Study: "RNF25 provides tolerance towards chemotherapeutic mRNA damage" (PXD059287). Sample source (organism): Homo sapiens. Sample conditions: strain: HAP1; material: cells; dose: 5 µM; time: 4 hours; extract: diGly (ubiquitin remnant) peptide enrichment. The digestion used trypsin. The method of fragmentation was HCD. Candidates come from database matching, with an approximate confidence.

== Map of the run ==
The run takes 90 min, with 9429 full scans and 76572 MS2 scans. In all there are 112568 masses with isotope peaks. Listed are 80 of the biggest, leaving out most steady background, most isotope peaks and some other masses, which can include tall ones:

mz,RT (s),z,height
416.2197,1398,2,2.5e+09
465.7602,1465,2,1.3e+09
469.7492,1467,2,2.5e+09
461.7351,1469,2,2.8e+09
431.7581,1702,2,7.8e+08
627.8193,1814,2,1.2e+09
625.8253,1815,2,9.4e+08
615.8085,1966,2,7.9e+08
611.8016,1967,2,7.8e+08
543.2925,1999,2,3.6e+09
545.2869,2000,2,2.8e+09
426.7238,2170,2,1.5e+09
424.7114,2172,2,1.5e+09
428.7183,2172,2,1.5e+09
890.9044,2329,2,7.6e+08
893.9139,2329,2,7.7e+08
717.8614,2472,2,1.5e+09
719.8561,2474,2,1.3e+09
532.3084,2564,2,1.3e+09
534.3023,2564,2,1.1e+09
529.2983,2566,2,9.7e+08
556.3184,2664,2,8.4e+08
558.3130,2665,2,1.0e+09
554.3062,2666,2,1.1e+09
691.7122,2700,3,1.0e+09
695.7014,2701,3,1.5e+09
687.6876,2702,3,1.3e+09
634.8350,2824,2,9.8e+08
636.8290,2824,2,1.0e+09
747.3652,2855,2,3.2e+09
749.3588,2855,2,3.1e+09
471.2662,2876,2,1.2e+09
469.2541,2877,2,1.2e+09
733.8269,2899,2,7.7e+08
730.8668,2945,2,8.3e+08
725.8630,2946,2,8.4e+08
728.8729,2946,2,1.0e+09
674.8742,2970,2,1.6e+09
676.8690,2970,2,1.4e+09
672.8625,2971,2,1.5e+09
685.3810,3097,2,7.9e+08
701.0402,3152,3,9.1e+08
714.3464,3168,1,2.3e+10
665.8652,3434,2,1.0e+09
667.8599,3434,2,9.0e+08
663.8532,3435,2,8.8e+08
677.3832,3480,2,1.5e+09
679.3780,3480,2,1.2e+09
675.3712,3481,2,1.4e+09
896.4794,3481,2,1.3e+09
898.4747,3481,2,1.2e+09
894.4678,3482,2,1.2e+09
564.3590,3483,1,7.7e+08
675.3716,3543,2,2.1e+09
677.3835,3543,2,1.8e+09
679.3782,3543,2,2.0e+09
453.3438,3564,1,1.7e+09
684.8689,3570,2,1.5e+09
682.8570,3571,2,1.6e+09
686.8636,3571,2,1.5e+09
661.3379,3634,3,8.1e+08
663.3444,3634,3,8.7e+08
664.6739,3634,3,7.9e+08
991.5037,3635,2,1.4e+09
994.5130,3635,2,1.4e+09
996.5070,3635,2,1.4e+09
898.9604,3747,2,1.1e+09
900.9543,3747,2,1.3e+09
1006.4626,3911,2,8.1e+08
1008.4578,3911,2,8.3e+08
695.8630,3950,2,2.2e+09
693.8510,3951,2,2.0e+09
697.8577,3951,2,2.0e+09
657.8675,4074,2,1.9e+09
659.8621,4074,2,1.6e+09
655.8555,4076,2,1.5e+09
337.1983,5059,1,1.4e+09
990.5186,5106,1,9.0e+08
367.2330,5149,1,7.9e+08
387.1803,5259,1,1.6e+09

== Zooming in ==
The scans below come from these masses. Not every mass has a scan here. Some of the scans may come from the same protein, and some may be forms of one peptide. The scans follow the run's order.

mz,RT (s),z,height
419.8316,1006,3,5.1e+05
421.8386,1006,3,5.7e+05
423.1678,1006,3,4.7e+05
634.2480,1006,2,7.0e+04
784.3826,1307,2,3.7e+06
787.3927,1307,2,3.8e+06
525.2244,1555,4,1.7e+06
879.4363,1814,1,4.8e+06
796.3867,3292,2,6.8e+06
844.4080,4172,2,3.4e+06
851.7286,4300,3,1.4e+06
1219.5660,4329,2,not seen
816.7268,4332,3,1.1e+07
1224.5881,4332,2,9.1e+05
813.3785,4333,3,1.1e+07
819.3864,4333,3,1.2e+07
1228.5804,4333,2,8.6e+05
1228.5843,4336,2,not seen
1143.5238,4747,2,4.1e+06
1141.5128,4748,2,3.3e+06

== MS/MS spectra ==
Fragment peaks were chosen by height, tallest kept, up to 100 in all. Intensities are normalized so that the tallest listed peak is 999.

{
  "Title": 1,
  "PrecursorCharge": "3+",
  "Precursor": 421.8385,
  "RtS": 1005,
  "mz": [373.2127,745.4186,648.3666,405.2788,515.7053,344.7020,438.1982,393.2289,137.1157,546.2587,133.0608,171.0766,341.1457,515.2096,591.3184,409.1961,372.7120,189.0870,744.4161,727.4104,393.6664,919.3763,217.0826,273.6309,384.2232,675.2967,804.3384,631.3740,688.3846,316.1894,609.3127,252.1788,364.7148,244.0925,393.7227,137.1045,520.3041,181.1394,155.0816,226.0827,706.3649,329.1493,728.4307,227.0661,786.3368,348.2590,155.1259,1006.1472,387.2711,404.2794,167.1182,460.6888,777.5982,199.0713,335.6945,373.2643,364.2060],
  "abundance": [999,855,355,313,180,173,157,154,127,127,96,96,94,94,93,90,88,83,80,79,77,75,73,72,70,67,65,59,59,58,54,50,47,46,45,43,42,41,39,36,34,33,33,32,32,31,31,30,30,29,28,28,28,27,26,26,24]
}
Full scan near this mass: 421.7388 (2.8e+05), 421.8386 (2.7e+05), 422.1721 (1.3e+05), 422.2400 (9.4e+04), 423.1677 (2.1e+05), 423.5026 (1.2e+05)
Shortlist:
- TDQDEEHC[+125.0477]R[+6.0201] - 90%
Source protein: Proteasomal ubiquitin receptor ADRM1 (ADRM1, Q16186)
Identified fragments:
* 181.1394 = y1
* 189.0870 = a2
* 199.0713 = b2-18
* 217.0826 = b2
* 273.6309 = y3^2
* 329.1493 = y4-18^2
* 393.6664 = y5-18^2
* 409.1961 = y2
* 515.2096 = y7-18^2
* 515.7053 = y7-17^2
* 546.2587 = y3
* 675.2967 = y4
* 786.3368 = y5-18
* 804.3384 = y5
* 919.3763 = y6

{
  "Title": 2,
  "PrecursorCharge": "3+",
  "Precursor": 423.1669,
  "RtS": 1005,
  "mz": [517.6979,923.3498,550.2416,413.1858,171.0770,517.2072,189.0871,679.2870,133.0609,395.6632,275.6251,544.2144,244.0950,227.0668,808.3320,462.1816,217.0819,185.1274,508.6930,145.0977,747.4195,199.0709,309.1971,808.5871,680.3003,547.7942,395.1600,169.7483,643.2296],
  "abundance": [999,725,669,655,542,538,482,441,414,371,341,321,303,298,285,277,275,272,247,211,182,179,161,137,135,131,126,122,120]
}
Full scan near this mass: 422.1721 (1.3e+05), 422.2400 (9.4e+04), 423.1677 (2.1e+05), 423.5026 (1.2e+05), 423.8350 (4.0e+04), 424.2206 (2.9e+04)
Against scan 1, the neutral mass is about 3.99 Da heavier. The peaks in common include scan 1's b2. Moved by the same mass, divided by the ion's charge: that scan's y1 to 185.1274, y2 to 413.1858, y3 to 550.2416, y3^2 to 275.6251, y4 to 679.2870.
Shortlist:
- TDQDEEHC[+125.0477]R[+10.0083] - 90%
Source protein: Proteasomal ubiquitin receptor ADRM1 (ADRM1, Q16186)
Identified fragments:
* 185.1274 = y1
* 189.0871 = a2
* 199.0709 = b2-18
* 217.0819 = b2
* 244.0950 = int DQ
* 275.6251 = y3^2
* 395.6632 = y5-18^2
* 413.1858 = y2
* 462.1816 = y6^2
* 517.2072 = y7-18^2
* 517.6979 = y7-17^2
* 550.2416 = y3
* 679.2870 = y4
* 808.3320 = y5
* 923.3498 = y6

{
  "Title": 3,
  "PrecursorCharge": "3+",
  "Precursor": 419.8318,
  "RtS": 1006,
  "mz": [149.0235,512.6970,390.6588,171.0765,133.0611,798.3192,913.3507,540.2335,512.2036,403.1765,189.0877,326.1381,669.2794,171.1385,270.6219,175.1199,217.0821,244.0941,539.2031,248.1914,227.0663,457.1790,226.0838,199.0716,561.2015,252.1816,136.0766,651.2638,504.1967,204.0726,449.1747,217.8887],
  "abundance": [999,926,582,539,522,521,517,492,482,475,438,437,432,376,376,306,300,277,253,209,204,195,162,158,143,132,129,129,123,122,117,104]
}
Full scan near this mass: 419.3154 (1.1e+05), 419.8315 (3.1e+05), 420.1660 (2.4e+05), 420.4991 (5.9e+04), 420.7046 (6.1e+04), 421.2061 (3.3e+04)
Compared with scan 1, this peptide measures about 6.02 Da lighter. Recurring here: that scan's b2. Shifted by that mass, divided by the ion's charge: that scan's y1 to 175.1199, y2 to 403.1765, y3 to 540.2335, y3^2 to 270.6219, y4 to 669.2794.
Shortlist:
- TDQDEEHC[+125.0477]R - 90%
Source protein: Proteasomal ubiquitin receptor ADRM1 (ADRM1, Q16186)
Identified fragments:
* 175.1199 = y1
* 189.0877 = a2
* 199.0716 = b2-18
* 217.0821 = b2
* 244.0941 = int DQ
* 270.6219 = y3^2
* 326.1381 = y4-18^2
* 390.6588 = y5-18^2
* 403.1765 = y2
* 457.1790 = y6^2
* 512.2036 = y7-18^2
* 512.6970 = y7-17^2
* 540.2335 = y3
* 651.2638 = y4-18
* 669.2794 = y4
* 798.3192 = y5
* 913.3507 = y6

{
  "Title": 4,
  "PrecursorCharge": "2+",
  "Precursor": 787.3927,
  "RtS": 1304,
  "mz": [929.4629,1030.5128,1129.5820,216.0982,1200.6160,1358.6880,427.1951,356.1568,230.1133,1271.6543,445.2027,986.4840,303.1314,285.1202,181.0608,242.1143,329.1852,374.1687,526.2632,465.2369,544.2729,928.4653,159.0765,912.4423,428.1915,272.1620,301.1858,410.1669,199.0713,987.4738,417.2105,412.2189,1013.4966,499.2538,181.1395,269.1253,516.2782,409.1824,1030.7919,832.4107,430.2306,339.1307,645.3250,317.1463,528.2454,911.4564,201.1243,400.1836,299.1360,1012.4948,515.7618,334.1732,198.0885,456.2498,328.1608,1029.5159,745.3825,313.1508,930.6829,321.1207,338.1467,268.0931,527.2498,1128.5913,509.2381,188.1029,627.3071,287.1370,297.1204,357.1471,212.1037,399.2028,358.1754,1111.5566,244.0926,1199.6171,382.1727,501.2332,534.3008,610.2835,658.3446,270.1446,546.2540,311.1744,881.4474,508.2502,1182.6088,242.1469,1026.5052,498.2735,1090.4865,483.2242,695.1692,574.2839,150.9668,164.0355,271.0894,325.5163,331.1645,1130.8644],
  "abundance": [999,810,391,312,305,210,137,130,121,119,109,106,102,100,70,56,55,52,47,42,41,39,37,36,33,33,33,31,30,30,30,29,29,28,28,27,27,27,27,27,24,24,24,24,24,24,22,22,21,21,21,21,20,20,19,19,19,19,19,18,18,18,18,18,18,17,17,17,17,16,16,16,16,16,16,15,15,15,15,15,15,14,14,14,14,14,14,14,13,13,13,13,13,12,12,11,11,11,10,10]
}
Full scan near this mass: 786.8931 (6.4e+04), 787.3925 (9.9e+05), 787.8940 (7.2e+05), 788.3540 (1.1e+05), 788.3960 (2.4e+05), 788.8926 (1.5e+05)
Shortlist:
- SQSAAVTPSSTTSSTR(+6) - 99%
Source protein: Proteasomal ubiquitin receptor ADRM1 (ADRM1, Q16186)
Identified fragments:
* 159.0765 = int SA
* 181.1395 = y1
* 188.1029 = a2
* 198.0885 = b2-18
* 199.0713 = b2-17
* 201.1243 = int VT
* 212.1037 = int SAA-18
* 216.0982 = b2
* 230.1133 = int SAA
* 269.1253 = int QSA-18
* 272.1620 = int AVT
* 285.1202 = b3-18
* 287.1370 = int QSA
* 303.1314 = b3
* 329.1852 = int SAAV
* 356.1568 = b4-18
* 358.1754 = int QSAA
* 374.1687 = b4
* 417.2105 = a5
* 427.1951 = b5-18
* 445.2027 = b5
* 456.2498 = y4
* 465.2369 = y9^2
* 515.7618 = y10^2
* 516.2782 = a6
* 526.2632 = b6-18
* 527.2498 = b6-17
* 544.2729 = b6
* 627.3071 = b7-18
* 645.3250 = b7
* 658.3446 = y6
* 745.3825 = y7
* 832.4107 = y8
* 911.4564 = y9-18
* 912.4423 = y9-17
* 929.4629 = y9
* 1012.4948 = y10-18
* 1013.4966 = y10-17
* 1030.5128 = y10
* 1111.5566 = y11-18
* 1129.5820 = y11
* 1182.6088 = y12-18
* 1200.6160 = y12
* 1271.6543 = y13
* 1358.6880 = y14

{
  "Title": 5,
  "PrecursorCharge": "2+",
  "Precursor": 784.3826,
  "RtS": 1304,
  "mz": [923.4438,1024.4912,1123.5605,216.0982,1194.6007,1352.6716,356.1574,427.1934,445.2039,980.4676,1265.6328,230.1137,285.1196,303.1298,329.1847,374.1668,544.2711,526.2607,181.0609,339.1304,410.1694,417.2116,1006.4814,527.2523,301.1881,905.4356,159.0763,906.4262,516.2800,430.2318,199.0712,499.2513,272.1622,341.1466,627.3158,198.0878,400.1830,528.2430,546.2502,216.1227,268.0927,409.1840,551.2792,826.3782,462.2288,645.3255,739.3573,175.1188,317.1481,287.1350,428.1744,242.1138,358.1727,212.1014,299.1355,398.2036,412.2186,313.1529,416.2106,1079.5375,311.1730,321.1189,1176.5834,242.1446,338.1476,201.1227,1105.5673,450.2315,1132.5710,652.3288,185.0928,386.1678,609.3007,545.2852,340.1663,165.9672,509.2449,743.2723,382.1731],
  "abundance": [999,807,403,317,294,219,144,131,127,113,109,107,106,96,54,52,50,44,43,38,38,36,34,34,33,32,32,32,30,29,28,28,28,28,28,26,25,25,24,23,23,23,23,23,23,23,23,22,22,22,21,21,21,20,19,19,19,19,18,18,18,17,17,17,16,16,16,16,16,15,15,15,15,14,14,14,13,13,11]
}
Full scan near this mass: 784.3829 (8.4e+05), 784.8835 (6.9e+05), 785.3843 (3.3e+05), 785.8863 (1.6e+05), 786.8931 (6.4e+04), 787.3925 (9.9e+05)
Relative to scan 4, this peptide measures about 6.02 Da lighter. The peaks in common include that scan's b2, b3, b4, b5, b6 and b7. Moved by the same mass: scan 4's y1 to 175.1188, y4 to 450.2315, y6 to 652.3288, y7 to 739.3573, y9 to 923.4438.
Shortlist:
- SQSAAVTPSSTTSSTR - 99%
Source protein: Proteasomal ubiquitin receptor ADRM1 (ADRM1, Q16186)
Identified fragments:
* 159.0763 = int SA
* 175.1188 = y1
* 185.0928 = int PS
* 198.0878 = b2-18
* 199.0712 = b2-17
* 201.1227 = int VT
* 212.1014 = int SAA-18
* 216.0982 = b2
* 230.1137 = int SAA
* 272.1622 = int AVT
* 285.1196 = b3-18
* 287.1350 = int QSA
* 303.1298 = b3
* 329.1847 = int SAAV
* 356.1574 = b4-18
* 358.1727 = int QSAA
* 374.1668 = b4
* 417.2116 = a5
* 427.1934 = b5-18
* 428.1744 = b5-17
* 445.2039 = b5
* 450.2315 = y4
* 462.2288 = y9^2
* 516.2800 = a6
* 526.2607 = b6-18
* 527.2523 = b6-17
* 544.2711 = b6
* 551.2792 = y5
* 627.3158 = b7-18
* 645.3255 = b7
* 652.3288 = y6
* 739.3573 = y7
* 905.4356 = y9-18
* 906.4262 = y9-17
* 923.4438 = y9
* 1006.4814 = y10-18
* 1024.4912 = y10
* 1123.5605 = y11
* 1176.5834 = y12-18
* 1194.6007 = y12
* 1265.6328 = y13
* 1352.6716 = y14

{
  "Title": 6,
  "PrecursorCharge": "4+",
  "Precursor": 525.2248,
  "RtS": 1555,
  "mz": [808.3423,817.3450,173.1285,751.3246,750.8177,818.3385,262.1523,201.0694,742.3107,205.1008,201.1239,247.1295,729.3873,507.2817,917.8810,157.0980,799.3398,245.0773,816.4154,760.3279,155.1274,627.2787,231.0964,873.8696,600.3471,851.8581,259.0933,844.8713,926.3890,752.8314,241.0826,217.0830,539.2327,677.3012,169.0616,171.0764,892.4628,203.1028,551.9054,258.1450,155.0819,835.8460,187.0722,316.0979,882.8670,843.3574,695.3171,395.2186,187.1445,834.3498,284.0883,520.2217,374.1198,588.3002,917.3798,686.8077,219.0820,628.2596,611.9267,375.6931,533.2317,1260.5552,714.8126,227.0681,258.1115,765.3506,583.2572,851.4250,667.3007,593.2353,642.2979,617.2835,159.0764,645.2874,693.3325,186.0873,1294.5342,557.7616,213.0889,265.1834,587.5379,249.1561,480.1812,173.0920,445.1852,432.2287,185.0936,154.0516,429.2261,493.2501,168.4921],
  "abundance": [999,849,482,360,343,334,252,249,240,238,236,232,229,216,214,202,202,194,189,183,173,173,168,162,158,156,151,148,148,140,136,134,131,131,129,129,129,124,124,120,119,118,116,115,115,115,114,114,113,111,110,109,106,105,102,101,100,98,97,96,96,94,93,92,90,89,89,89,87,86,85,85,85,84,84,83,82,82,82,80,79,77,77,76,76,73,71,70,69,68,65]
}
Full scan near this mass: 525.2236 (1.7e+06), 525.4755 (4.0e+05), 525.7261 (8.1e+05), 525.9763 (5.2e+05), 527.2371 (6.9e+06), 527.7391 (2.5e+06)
Shortlist:
- EGDTKDK(gg)KDEEEDMSLD - 25%
- EGDTK(gg)DKKDEEEDMSLD - 25%
- EGDTKDKK(gg)DEEEDMSLD - 25%
Too few site-determining ions to place the modification firmly.
Source protein: Proteasomal ubiquitin receptor ADRM1 (ADRM1, Q16186), if the peptide is right
Identified fragments for the first candidate:
* 159.0764 = a2
* 169.0616 = b2-18
* 187.0722 = b2
* 247.1295 = y2
* 284.0883 = b3-18
* 374.1198 = int DEE
* 557.7616 = b9-17^2
* 628.2596 = b6-18
* 686.8077 = b11-17^2
* 695.3171 = b11^2
* 750.8177 = b12-18^2
* 751.3246 = b12-17^2
* 808.3423 = b13-18^2
* 817.3450 = b13^2
* 873.8696 = b14-18^2
* 882.8670 = b14^2
* 917.3798 = b15-18^2
* 917.8810 = b15-17^2
* 926.3890 = b15^2
* 1260.5552 = b10

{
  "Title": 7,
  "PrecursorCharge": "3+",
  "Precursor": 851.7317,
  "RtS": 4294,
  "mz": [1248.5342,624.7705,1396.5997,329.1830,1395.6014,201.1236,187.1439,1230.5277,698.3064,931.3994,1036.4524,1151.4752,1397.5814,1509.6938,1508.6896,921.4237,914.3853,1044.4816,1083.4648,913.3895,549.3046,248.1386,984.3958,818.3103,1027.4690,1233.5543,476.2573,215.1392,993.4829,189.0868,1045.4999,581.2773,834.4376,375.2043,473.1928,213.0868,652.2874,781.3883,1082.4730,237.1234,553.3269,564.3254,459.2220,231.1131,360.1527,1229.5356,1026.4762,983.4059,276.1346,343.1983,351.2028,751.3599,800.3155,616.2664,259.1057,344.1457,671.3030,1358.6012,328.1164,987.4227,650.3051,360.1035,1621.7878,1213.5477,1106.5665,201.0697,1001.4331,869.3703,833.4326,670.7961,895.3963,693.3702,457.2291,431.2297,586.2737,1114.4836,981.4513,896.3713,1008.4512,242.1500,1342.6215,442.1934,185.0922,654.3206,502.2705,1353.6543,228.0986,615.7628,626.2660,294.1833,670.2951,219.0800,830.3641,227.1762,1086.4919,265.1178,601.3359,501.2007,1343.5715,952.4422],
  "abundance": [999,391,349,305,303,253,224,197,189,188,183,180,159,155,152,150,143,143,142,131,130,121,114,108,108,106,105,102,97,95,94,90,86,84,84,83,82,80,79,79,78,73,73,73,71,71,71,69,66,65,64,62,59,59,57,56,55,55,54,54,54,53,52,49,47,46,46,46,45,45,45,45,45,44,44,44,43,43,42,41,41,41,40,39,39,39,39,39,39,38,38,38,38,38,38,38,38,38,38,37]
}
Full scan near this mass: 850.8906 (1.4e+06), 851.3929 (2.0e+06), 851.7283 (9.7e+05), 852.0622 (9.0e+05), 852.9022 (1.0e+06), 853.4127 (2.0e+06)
Shortlist:
- TSGNVEDDLIIFPDDC[+125.0477]EFK[+114.0429]R as its M+1 isotope - 90%
Source protein: Proteasomal ubiquitin receptor ADRM1 (ADRM1, Q16186)
Identified fragments:
* 185.0922 = int PD-28
* 189.0868 = b2
* 213.0868 = int PD
* 227.1762 = int LI
* 228.0986 = b3-18
* 259.1057 = int SGN
* 328.1164 = int PDD
* 344.1457 = int VED
* 360.1035 = int EDD
* 360.1527 = b4
* 442.1934 = b5-17
* 457.2291 = int DDLI
* 459.2220 = b5
* 564.3254 = y3
* 615.7628 = y8-18^2
* 616.2664 = y8-17^2
* 624.7705 = y8^2
* 693.3702 = y4
* 698.3064 = y9^2
* 800.3155 = b8-18
* 818.3103 = b8
* 913.3895 = b9-18
* 914.3853 = b9-17
* 921.4237 = y5
* 931.3994 = b9
* 1026.4762 = b10-18
* 1027.4690 = b10-17
* 1036.4524 = y6
* 1044.4816 = b10
* 1151.4752 = y7
* 1230.5277 = y8-18
* 1248.5342 = y8
* 1395.6014 = y9
* 1396.5997 = y9 13C
* 1508.6896 = y10
* 1509.6938 = y10 13C
* 1621.7878 = y11

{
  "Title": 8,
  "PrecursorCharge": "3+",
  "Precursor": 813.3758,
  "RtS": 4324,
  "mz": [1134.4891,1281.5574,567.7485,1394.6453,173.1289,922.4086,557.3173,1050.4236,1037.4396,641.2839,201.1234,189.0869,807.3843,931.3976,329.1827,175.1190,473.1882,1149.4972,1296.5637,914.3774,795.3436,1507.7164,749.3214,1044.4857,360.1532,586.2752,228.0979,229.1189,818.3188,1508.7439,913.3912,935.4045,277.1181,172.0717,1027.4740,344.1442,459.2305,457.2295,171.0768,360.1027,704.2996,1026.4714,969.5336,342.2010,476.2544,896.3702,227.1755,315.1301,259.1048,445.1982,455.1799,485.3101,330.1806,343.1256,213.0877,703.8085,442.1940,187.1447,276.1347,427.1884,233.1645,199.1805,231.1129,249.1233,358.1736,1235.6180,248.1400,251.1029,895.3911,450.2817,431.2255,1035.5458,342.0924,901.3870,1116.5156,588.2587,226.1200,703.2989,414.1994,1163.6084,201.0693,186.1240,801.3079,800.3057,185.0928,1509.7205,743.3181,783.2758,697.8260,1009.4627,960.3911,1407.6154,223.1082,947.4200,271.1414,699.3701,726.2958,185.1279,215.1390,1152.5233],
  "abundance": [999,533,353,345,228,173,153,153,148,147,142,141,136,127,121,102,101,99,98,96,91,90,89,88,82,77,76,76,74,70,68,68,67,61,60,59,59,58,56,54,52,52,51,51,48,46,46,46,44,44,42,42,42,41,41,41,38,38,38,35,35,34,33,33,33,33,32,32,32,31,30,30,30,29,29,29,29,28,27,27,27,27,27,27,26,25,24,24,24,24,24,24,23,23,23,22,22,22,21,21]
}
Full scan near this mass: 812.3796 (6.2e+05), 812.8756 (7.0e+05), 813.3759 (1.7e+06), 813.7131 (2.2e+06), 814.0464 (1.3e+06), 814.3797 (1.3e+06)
Shortlist:
- TSGNVEDDLIIFPDDC[+125.0477]EFKR - 90%
Source protein: Proteasomal ubiquitin receptor ADRM1 (ADRM1, Q16186)
Identified fragments:
* 171.0768 = b2-18
* 172.0717 = int GN
* 175.1190 = y1
* 185.0928 = int PD-28
* 189.0869 = b2
* 199.1805 = int LI-28
* 201.1234 = int VE-28
* 213.0877 = int PD
* 227.1755 = int LI
* 228.0979 = b3-18
* 229.1189 = int VE
* 249.1233 = int EF-28
* 259.1048 = int SGN
* 271.1414 = int GNV
* 277.1181 = int EF
* 342.0924 = int EDD-18
* 342.2010 = int DLI
* 343.1256 = b4-17
* 344.1442 = int VED
* 358.1736 = int SGNV
* 360.1027 = int EDD
* 360.1532 = b4
* 442.1940 = b5-17
* 450.2817 = y3
* 457.2295 = int DDLI
* 473.1882 = int EDDL
* 567.7485 = y8^2
* 588.2587 = b6
* 641.2839 = y9^2
* 697.8260 = y10^2
* 703.2989 = b7
* 800.3057 = b8-18
* 801.3079 = b8-18 13C
* 807.3843 = y5
* 818.3188 = b8
* 913.3912 = b9-18
* 914.3774 = b9-17
* 922.4086 = y6
* 931.3976 = b9
* 1026.4714 = b10-18
* 1027.4740 = b10-18 13C
* 1037.4396 = y7
* 1044.4857 = b10
* 1116.5156 = y18-18^2
* 1134.4891 = y8
* 1281.5574 = y9
* 1394.6453 = y10
* 1507.7164 = y11

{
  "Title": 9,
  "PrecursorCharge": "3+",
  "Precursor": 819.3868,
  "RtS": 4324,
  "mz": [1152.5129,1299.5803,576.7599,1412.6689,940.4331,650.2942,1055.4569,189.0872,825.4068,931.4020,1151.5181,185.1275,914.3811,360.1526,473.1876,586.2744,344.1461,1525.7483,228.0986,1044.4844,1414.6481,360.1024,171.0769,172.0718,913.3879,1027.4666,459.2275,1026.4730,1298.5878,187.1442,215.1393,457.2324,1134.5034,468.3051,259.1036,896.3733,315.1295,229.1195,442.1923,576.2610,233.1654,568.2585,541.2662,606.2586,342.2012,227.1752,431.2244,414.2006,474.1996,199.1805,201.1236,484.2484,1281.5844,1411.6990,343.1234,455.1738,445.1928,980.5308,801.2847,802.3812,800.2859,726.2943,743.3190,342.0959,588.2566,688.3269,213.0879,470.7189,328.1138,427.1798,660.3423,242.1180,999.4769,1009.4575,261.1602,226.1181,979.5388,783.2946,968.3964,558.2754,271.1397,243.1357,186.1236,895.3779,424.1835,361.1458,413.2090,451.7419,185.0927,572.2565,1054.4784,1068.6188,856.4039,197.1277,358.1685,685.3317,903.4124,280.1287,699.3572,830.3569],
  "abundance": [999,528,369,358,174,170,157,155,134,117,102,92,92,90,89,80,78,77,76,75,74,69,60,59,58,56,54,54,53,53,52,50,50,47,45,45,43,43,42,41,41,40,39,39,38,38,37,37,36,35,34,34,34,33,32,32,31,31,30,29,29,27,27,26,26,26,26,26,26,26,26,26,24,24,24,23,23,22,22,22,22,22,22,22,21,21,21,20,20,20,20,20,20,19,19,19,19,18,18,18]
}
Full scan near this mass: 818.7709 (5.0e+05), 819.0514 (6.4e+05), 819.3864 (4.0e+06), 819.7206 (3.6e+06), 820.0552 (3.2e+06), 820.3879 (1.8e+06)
Relative to scan 8, this peptide measures about 18.03 Da heavier. Recurring here: that scan's b2, b4, b9 and b10. Shifted by that mass: scan 8's y3 to 468.3051, y5 to 825.4068, y6 to 940.4331, y7 to 1055.4569, y8 to 1152.5129.
Shortlist:
- TSGNVEDDLIIFPDDC[+125.0477]EFK[+8.0142]R[+10.0083] - 90%
Source protein: Proteasomal ubiquitin receptor ADRM1 (ADRM1, Q16186)
Identified fragments:
* 171.0769 = b2-18
* 172.0718 = int GN
* 185.0927 = int PD-28
* 185.1275 = y1
* 189.0872 = b2
* 199.1805 = int LI-28
* 201.1236 = int VE-28
* 213.0879 = int PD
* 227.1752 = int LI
* 228.0986 = b3-18
* 229.1195 = int VE
* 233.1654 = int IF-28
* 259.1036 = int SGN
* 261.1602 = int IF
* 271.1397 = int GNV
* 328.1138 = int PDD
* 342.0959 = int EDD-18
* 342.2012 = int DLI
* 343.1234 = b4-17
* 344.1461 = int VED
* 360.1024 = int EDD
* 360.1526 = b4
* 413.2090 = y5^2
* 442.1923 = b5-17
* 457.2324 = int DDLI
* 468.3051 = y3
* 470.7189 = y6^2
* 473.1876 = int EDDL
* 576.7599 = y8^2
* 650.2942 = y9^2
* 801.2847 = b8-17
* 825.4068 = y5
* 903.4124 = a9
* 913.3879 = b9-18
* 914.3811 = b9-17
* 931.4020 = b9
* 940.4331 = y6
* 999.4769 = y15^2
* 1026.4730 = b10-18
* 1027.4666 = b10-17
* 1044.4844 = b10
* 1055.4569 = y7
* 1134.5034 = y8-18
* 1152.5129 = y8
* 1299.5803 = y9
* 1412.6689 = y10
* 1525.7483 = y11

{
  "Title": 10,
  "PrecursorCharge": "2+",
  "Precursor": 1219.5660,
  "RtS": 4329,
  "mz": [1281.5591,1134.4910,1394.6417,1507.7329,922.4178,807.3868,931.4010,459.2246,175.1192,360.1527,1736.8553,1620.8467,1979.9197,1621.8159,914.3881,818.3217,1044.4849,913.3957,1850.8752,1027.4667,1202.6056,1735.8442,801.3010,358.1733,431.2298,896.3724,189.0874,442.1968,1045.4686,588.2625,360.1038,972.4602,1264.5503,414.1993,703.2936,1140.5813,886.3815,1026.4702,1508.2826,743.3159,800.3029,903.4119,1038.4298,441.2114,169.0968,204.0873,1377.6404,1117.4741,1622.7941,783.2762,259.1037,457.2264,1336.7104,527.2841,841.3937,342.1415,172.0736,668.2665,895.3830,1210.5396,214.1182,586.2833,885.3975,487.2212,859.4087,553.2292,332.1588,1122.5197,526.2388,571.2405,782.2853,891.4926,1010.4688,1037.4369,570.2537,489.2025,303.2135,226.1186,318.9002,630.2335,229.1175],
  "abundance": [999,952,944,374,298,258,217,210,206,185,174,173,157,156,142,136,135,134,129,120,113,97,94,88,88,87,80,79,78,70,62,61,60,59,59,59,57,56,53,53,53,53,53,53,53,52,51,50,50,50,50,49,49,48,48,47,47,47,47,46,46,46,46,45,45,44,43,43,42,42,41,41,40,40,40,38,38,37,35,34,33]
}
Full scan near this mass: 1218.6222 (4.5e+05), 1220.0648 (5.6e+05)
The same neutral mass as scan 8, in a different charge state and at about the same time. The peaks in common include scan 8's y1, y5, y6, y7, y8, y9, y10 and y11.
Shortlist:
- TSGNVEDDLIIFPDDC[+125.0477]EFKR - 90%
Source protein: Proteasomal ubiquitin receptor ADRM1 (ADRM1, Q16186)
Identified fragments:
* 172.0736 = int GN
* 175.1192 = y1
* 189.0874 = b2
* 214.1182 = int NV
* 229.1175 = int VE
* 259.1037 = int SGN
* 303.2135 = y2
* 332.1588 = a4
* 342.1415 = b4-18
* 358.1733 = int SGNV
* 360.1038 = int EDD
* 360.1527 = b4
* 441.2114 = b5-18
* 442.1968 = b5-17
* 459.2246 = b5
* 570.2537 = b6-18
* 571.2405 = b6-17
* 588.2625 = b6
* 703.2936 = b7
* 800.3029 = b8-18
* 801.3010 = b8-17
* 807.3868 = y5
* 818.3217 = b8
* 859.4087 = y13-18^2
* 903.4119 = a9
* 913.3957 = b9-18
* 914.3881 = b9-17
* 922.4178 = y6
* 931.4010 = b9
* 1026.4702 = b10-18
* 1027.4667 = b10-17
* 1037.4369 = y7
* 1044.4849 = b10
* 1117.4741 = y8-17
* 1134.4910 = y8
* 1264.5503 = y9-17
* 1281.5591 = y9
* 1377.6404 = y10-17
* 1394.6417 = y10
* 1507.7329 = y11
* 1735.8442 = y13
* 1736.8553 = y13 13C
* 1850.8752 = y14
* 1979.9197 = y15

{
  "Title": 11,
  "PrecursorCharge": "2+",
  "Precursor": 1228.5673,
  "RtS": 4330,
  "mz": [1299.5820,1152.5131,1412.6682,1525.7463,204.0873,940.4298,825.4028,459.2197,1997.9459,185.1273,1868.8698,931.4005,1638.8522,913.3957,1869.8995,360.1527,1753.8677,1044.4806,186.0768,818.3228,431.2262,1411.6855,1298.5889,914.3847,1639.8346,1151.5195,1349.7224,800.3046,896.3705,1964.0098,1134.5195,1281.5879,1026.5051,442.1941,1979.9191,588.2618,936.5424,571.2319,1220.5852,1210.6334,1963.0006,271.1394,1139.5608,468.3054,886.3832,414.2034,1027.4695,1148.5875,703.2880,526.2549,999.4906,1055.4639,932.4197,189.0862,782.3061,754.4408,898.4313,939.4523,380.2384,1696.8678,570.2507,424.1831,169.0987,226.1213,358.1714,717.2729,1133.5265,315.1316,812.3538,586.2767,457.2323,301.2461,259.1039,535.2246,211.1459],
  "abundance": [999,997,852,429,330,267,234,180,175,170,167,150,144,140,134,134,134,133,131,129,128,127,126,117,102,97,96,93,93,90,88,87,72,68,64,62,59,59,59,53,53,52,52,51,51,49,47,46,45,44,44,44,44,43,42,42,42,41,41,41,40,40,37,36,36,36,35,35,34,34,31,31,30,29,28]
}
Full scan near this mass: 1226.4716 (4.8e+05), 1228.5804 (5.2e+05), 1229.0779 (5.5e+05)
The same neutral mass as scan 9, at another charge and at about the same time. The peaks in common include that scan's y3, y5, y6, y7, y8, y9, y10 and y11.
Shortlist:
- TSGNVEDDLIIFPDDC[+125.0477]EFK[+8.0142]R[+10.0083] - 90%
Source protein: Proteasomal ubiquitin receptor ADRM1 (ADRM1, Q16186)
Identified fragments:
* 185.1273 = y1
* 189.0862 = b2
* 259.1039 = int SGN
* 271.1394 = int GNV
* 358.1714 = int SGNV
* 360.1527 = b4
* 431.2262 = a5
* 442.1941 = b5-17
* 457.2323 = int DDLI
* 459.2197 = b5
* 468.3054 = y3
* 570.2507 = b6-18
* 571.2319 = b6-17
* 588.2618 = b6
* 703.2880 = b7
* 800.3046 = b8-18
* 818.3228 = b8
* 825.4028 = y5
* 913.3957 = b9-18
* 914.3847 = b9-17
* 931.4005 = b9
* 940.4298 = y6
* 1027.4695 = b10-17
* 1044.4806 = b10
* 1055.4639 = y7
* 1134.5195 = y18^2
* 1139.5608 = b11-18
* 1152.5131 = y8
* 1281.5879 = y9-18
* 1299.5820 = y9
* 1412.6682 = y10
* 1525.7463 = y11
* 1638.8522 = y12
* 1753.8677 = y13
* 1868.8698 = y14
* 1979.9191 = y15-18
* 1997.9459 = y15

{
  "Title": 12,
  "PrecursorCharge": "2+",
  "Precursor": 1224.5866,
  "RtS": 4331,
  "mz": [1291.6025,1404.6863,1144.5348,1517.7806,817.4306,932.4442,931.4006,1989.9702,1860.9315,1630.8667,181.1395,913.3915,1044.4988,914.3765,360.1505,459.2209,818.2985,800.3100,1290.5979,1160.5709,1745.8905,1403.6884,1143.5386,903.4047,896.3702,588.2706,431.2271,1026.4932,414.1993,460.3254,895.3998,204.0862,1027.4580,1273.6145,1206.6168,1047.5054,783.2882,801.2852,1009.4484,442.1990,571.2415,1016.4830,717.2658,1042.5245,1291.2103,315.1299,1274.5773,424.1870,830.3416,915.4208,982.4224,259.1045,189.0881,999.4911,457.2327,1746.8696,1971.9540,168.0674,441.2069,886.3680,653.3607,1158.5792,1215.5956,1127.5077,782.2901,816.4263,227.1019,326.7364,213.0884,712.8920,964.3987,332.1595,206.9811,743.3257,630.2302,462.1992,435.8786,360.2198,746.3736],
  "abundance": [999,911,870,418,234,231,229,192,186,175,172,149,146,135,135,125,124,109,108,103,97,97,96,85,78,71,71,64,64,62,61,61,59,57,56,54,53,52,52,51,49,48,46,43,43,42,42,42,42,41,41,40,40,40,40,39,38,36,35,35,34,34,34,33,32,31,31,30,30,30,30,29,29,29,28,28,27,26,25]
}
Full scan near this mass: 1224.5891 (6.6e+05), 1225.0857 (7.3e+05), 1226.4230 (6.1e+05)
Relative to scan 10, the neutral mass is about 10.04 Da heavier. Shared peaks include scan 10's b2, b4, b5, b6, b9 and b10. Shifted by that mass: scan 10's y5 to 817.4306, y6 to 932.4442, y8 to 1144.5348, y9 to 1291.6025, y10 to 1404.6863.
Shortlist:
- TSGNVEDDLIIFPDDC[+125.0477]EFK[+4.0251]R[+6.0201] - 90%
Source protein: Proteasomal ubiquitin receptor ADRM1 (ADRM1, Q16186)
Identified fragments:
* 181.1395 = y1
* 189.0881 = b2
* 213.0884 = int PD
* 259.1045 = int SGN
* 332.1595 = a4
* 360.1505 = b4
* 431.2271 = a5
* 441.2069 = b5-18
* 442.1990 = b5-17
* 457.2327 = int DDLI
* 459.2209 = b5
* 460.3254 = y3
* 571.2415 = b6-17
* 588.2706 = b6
* 800.3100 = b8-18
* 801.2852 = b8-17
* 817.4306 = y5
* 903.4047 = a9
* 913.3915 = b9-18
* 914.3765 = b9-17
* 915.4208 = y6-17
* 931.4006 = b9
* 932.4442 = y6
* 1026.4932 = b10-18
* 1027.4580 = b10-17
* 1044.4988 = b10
* 1127.5077 = y8-17
* 1144.5348 = y8
* 1215.5956 = precursor-18^2
* 1273.6145 = y9-18
* 1274.5773 = y9-17
* 1291.6025 = y9
* 1404.6863 = y10
* 1517.7806 = y11
* 1630.8667 = y12
* 1745.8905 = y13
* 1860.9315 = y14
* 1971.9540 = y15-18
* 1989.9702 = y15

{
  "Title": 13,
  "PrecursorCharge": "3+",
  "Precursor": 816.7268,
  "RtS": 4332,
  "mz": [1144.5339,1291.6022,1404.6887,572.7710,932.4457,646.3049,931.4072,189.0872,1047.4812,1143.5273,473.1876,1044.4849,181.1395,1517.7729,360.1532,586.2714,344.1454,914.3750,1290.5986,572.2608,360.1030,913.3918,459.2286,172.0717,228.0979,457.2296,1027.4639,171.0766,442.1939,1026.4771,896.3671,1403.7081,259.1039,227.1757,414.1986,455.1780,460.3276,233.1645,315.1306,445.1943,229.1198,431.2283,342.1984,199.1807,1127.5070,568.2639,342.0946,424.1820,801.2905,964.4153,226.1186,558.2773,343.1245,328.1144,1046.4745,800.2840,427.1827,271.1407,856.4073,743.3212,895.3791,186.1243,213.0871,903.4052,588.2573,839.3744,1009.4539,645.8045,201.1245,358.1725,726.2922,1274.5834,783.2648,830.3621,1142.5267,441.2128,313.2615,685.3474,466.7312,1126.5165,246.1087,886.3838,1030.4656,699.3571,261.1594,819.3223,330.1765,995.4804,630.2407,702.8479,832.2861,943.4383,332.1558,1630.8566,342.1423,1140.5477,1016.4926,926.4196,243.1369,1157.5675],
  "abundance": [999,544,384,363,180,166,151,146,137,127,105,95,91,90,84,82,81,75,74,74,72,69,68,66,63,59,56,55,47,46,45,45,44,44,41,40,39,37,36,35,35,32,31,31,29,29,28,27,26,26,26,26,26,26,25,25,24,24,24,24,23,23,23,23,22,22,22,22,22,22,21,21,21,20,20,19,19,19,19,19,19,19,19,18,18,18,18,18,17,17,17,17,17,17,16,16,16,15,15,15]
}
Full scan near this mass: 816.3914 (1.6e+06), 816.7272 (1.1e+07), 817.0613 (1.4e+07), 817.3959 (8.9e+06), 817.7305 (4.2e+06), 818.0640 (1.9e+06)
Same neutral mass as scan 12, in a different charge state and at about the same time. Recurring here: scan 12's b10, y1, y3, y8, y9, y10, y11 and y12.
Shortlist:
- TSGNVEDDLIIFPDDC[+125.0477]EFK[+4.0251]R[+6.0201] - 90%
Source protein: Proteasomal ubiquitin receptor ADRM1 (ADRM1, Q16186)
Identified fragments:
* 171.0766 = b2-18
* 172.0717 = int GN
* 181.1395 = y1
* 189.0872 = b2
* 199.1807 = int LI-28
* 201.1245 = int VE-28
* 213.0871 = int PD
* 227.1757 = int LI
* 228.0979 = b3-18
* 229.1198 = int VE
* 233.1645 = int IF-28
* 246.1087 = b3
* 259.1039 = int SGN
* 261.1594 = int IF
* 271.1407 = int GNV
* 313.2615 = y2
* 328.1144 = int PDD
* 332.1558 = a4
* 342.0946 = int EDD-18
* 342.1423 = b4-18
* 343.1245 = b4-17
* 344.1454 = int VED
* 358.1725 = int SGNV
* 360.1030 = int EDD
* 360.1532 = b4
* 441.2128 = b5-18
* 442.1939 = b5-17
* 457.2296 = int DDLI
* 460.3276 = y3
* 466.7312 = y6^2
* 473.1876 = int EDDL
* 572.7710 = y8^2
* 588.2573 = b6
* 646.3049 = y9^2
* 702.8479 = y10^2
* 801.2905 = b8-17
* 832.2861 = int PDDC[+125.0477]EF
* 903.4052 = a9
* 913.3918 = b9-18
* 914.3750 = b9-17
* 931.4072 = b9
* 995.4804 = y15^2
* 1016.4926 = a10
* 1026.4771 = b10-18
* 1027.4639 = b10-17
* 1044.4849 = b10
* 1047.4812 = y7
* 1126.5165 = y8-18
* 1127.5070 = y8-17
* 1140.5477 = b11-17
* 1144.5339 = y8
* 1157.5675 = b11
* 1274.5834 = y9-17
* 1291.6022 = y9
* 1404.6887 = y10
* 1517.7729 = y11
* 1630.8566 = y12

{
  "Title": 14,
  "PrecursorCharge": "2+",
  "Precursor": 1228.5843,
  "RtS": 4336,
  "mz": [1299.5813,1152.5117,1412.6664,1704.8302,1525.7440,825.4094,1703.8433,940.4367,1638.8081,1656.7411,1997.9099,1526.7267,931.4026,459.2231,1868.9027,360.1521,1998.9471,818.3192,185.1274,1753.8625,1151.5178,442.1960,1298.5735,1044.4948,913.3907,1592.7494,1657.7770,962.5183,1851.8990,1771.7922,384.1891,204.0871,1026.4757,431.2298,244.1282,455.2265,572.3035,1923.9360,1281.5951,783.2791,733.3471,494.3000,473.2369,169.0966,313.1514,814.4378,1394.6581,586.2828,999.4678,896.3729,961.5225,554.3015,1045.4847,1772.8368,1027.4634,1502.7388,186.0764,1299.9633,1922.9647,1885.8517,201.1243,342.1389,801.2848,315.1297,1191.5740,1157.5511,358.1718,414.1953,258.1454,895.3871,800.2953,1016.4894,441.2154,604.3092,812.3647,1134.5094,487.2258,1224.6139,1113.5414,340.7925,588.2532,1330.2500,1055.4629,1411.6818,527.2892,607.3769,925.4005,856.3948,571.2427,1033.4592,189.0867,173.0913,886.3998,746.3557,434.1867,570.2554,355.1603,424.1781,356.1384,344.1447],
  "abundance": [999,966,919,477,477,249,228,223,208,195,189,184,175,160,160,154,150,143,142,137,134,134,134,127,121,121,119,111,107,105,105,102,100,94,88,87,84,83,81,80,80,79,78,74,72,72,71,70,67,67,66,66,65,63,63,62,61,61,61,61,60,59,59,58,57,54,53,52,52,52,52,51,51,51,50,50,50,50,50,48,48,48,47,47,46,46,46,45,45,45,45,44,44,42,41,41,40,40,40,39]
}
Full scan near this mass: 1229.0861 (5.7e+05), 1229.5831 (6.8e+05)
The same neutral mass as scan 9, at another charge and at about the same time. The peaks in common include that scan's y5, y6, y7, y8, y9, y10, y11 and y15^2.
Shortlist:
- TSGNVEDDLIIFPDDC[+125.0477]EFK[+8.0142]R[+10.0083] - 90%
Source protein: Proteasomal ubiquitin receptor ADRM1 (ADRM1, Q16186)
Identified fragments:
* 185.1274 = y1
* 189.0867 = b2
* 342.1389 = b4-18
* 344.1447 = int VED
* 358.1718 = int SGNV
* 360.1521 = b4
* 441.2154 = b5-18
* 442.1960 = b5-17
* 459.2231 = b5
* 473.2369 = int IFPD
* 570.2554 = b6-18
* 571.2427 = b6-17
* 588.2532 = b6
* 800.2953 = b8-18
* 801.2848 = b8-17
* 818.3192 = b8
* 825.4094 = y5
* 913.3907 = b9-18
* 931.4026 = b9
* 940.4367 = y6
* 999.4678 = y15^2
* 1016.4894 = a10
* 1026.4757 = b10-18
* 1027.4634 = b10-17
* 1044.4948 = b10
* 1055.4629 = y7
* 1134.5094 = y8-18
* 1152.5117 = y8
* 1157.5511 = b11
* 1299.5813 = y9
* 1394.6581 = y10-18
* 1412.6664 = y10
* 1525.7440 = y11
* 1638.8081 = y12
* 1753.8625 = y13
* 1868.9027 = y14
* 1997.9099 = y15

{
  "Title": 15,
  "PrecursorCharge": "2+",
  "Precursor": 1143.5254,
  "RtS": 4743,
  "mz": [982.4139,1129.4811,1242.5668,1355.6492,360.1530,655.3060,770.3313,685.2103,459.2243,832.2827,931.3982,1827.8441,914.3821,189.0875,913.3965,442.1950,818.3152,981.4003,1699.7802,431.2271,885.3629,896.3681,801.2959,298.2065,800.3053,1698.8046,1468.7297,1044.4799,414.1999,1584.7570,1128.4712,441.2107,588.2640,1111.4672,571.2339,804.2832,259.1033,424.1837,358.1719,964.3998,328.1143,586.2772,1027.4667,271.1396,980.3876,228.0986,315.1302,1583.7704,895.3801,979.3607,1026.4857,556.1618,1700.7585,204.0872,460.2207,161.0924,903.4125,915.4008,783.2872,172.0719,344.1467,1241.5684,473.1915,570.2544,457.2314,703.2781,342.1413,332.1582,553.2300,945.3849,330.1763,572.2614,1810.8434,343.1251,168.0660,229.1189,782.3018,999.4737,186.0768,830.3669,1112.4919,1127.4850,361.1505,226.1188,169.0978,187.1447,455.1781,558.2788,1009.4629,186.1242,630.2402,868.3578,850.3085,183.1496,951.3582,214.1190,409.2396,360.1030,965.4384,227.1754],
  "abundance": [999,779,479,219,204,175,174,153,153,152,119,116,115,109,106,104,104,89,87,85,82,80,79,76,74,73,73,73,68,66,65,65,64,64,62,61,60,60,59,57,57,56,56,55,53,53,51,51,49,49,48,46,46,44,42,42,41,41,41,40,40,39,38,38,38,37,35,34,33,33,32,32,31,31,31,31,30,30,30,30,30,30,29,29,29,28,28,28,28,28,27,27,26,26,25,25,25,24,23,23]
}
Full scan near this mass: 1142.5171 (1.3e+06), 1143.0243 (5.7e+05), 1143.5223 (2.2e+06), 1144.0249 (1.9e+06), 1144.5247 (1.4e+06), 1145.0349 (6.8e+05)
Against scan 8, the neutral mass is about 152.07 Da lighter. The peaks in common include that scan's b2, b4, b6, b8, b9 and b10. Shifted by that mass: that scan's y3 to 298.2065 (y2 here), y5 to 655.3060 (y4 here), y6 to 770.3313 (y5 here), y7 to 885.3629 (y6 here), y8 to 982.4139 (y7 here).
Shortlist:
- TSGNVEDDLIIFPDDC[+125.0477]EFK[+4.0251] - 90%
Source protein: Proteasomal ubiquitin receptor ADRM1 (ADRM1, Q16186)
Identified fragments:
* 161.0924 = a2
* 172.0719 = int GN
* 186.1242 = int NV-28
* 189.0875 = b2
* 214.1190 = int NV
* 227.1754 = int LI
* 228.0986 = b3-18
* 229.1189 = int VE
* 259.1033 = int SGN
* 271.1396 = int GNV
* 298.2065 = y2
* 328.1143 = int PDD
* 332.1582 = a4
* 342.1413 = b4-18
* 343.1251 = b4-17
* 344.1467 = int VED
* 358.1719 = int SGNV
* 360.1030 = int EDD
* 360.1530 = b4
* 409.2396 = y3-18
* 431.2271 = a5
* 441.2107 = b5-18
* 442.1950 = b5-17
* 457.2314 = int DDLI
* 459.2243 = b5
* 473.1915 = int EDDL
* 570.2544 = b6-18
* 571.2339 = b6-17
* 588.2640 = b6
* 655.3060 = y4
* 685.2103 = int PDDC[+125.0477]E
* 703.2781 = b7
* 770.3313 = y5
* 800.3053 = b8-18
* 801.2959 = b8-17
* 818.3152 = b8
* 832.2827 = int PDDC[+125.0477]EF
* 885.3629 = y6
* 903.4125 = a9
* 913.3965 = b9-18
* 914.3821 = b9-17
* 931.3982 = b9
* 964.3998 = y7-18
* 982.4139 = y7
* 1026.4857 = b10-18
* 1027.4667 = b10-17
* 1044.4799 = b10
* 1111.4672 = y8-18
* 1129.4811 = y8
* 1242.5668 = y9
* 1355.6492 = y10
* 1468.7297 = y11
* 1583.7704 = y12
* 1698.8046 = y13
* 1827.8441 = y14

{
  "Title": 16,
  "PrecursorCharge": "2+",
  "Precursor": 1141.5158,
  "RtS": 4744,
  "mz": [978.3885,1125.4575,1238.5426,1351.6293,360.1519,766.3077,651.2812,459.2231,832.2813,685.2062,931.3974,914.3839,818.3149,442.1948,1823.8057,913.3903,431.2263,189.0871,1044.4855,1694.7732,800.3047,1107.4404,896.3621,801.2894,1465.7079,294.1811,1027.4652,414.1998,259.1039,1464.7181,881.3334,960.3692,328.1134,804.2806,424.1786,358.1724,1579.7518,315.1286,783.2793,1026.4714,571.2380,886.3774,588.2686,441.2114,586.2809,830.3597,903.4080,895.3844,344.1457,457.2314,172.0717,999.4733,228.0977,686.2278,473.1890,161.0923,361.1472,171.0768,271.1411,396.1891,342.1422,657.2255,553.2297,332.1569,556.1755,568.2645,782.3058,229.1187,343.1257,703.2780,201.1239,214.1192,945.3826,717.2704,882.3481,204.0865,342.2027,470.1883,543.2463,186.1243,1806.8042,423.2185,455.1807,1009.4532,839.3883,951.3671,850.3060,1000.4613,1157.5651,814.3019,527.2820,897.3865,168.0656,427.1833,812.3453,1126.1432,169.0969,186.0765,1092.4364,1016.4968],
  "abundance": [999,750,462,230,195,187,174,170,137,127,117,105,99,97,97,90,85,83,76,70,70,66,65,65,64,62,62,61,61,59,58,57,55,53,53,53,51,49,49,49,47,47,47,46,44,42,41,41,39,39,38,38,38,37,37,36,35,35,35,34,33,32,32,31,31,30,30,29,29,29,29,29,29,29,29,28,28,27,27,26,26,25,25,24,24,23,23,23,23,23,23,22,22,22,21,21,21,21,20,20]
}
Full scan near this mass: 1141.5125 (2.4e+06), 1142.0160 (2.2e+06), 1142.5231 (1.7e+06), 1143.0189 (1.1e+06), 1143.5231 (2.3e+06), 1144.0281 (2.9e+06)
Compared with scan 15, the neutral mass is about 4.02 Da lighter. Shared peaks include that scan's b2, b4, b5, b6, b8, b9 and b10. Shifted by that mass: scan 15's y2 to 294.1811, y4 to 651.2812, y5 to 766.3077, y6 to 881.3334, y7 to 978.3885.
Shortlist:
- TSGNVEDDLIIFPDDC[+125.0477]EFK - 90%
Source protein: Proteasomal ubiquitin receptor ADRM1 (ADRM1, Q16186)
Identified fragments:
* 161.0923 = a2
* 171.0768 = b2-18
* 172.0717 = int GN
* 186.1243 = int NV-28
* 189.0871 = b2
* 201.1239 = int VE-28
* 214.1192 = int NV
* 228.0977 = b3-18
* 229.1187 = int VE
* 259.1039 = int SGN
* 271.1411 = int GNV
* 294.1811 = y2
* 328.1134 = int PDD
* 332.1569 = a4
* 342.1422 = b4-18
* 342.2027 = int DLI
* 343.1257 = b4-17
* 344.1457 = int VED
* 358.1724 = int SGNV
* 360.1519 = b4
* 423.2185 = y3
* 431.2263 = a5
* 441.2114 = b5-18
* 442.1948 = b5-17
* 457.2314 = int DDLI
* 459.2231 = b5
* 473.1890 = int EDDL
* 556.1755 = int PDDC[+125.0477]
* 571.2380 = b6-17
* 588.2686 = b6
* 651.2812 = y4
* 766.3077 = y5
* 800.3047 = b8-18
* 801.2894 = b8-17
* 818.3149 = b8
* 832.2813 = int PDDC[+125.0477]EF
* 881.3334 = y6
* 903.4080 = y14-18^2
* 913.3903 = b9-18
* 914.3839 = b9-17
* 931.3974 = b9
* 960.3692 = y7-18
* 978.3885 = y7
* 1016.4968 = a10
* 1026.4714 = b10-18
* 1027.4652 = b10-17
* 1044.4855 = b10
* 1107.4404 = y8-18
* 1125.4575 = y8
* 1157.5651 = b11
* 1238.5426 = y9
* 1351.6293 = y10
* 1464.7181 = y11
* 1579.7518 = y12
* 1694.7732 = y13
* 1806.8042 = y14-17
* 1823.8057 = y14

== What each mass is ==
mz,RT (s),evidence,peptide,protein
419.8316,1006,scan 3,TDQDEEHC[+125.0477]R,ADRM1
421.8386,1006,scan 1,TDQDEEHC[+125.0477]R[+6.0201],ADRM1
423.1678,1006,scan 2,TDQDEEHC[+125.0477]R[+10.0083],ADRM1
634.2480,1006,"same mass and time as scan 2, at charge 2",TDQDEEHC[+125.0477]R[+10.0083],ADRM1
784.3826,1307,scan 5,SQSAAVTPSSTTSSTR,ADRM1
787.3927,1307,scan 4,SQSAAVTPSSTTSSTR(+6),ADRM1
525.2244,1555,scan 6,EGDTKDK(gg)KDEEEDMSLD (only a guess),"ADRM1, if the peptide is right"
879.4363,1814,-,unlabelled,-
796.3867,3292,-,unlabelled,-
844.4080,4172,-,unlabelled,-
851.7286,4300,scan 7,TSGNVEDDLIIFPDDC[+125.0477]EFK[+114.0429]R as its M+1 isotope,ADRM1
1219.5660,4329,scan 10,TSGNVEDDLIIFPDDC[+125.0477]EFKR,ADRM1
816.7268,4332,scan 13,TSGNVEDDLIIFPDDC[+125.0477]EFK[+4.0251]R[+6.0201],ADRM1
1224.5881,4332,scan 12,TSGNVEDDLIIFPDDC[+125.0477]EFK[+4.0251]R[+6.0201],ADRM1
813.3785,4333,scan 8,TSGNVEDDLIIFPDDC[+125.0477]EFKR,ADRM1
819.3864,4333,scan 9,TSGNVEDDLIIFPDDC[+125.0477]EFK[+8.0142]R[+10.0083],ADRM1
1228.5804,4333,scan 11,TSGNVEDDLIIFPDDC[+125.0477]EFK[+8.0142]R[+10.0083],ADRM1
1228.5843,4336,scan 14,TSGNVEDDLIIFPDDC[+125.0477]EFK[+8.0142]R[+10.0083],ADRM1
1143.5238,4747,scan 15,TSGNVEDDLIIFPDDC[+125.0477]EFK[+4.0251],ADRM1
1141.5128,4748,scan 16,TSGNVEDDLIIFPDDC[+125.0477]EFK,ADRM1

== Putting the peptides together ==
- Scans 1, 2, 3, 4, 5, 7, 8, 9, 10, 11, 12, 13, 14, 15 and 16: 4 peptides of Proteasomal ubiquitin receptor ADRM1 (ADRM1, Q16186). These scans cover residues 65-84, 114-122 and 211-226 of its 407 residues. Scan 6 may belong here too.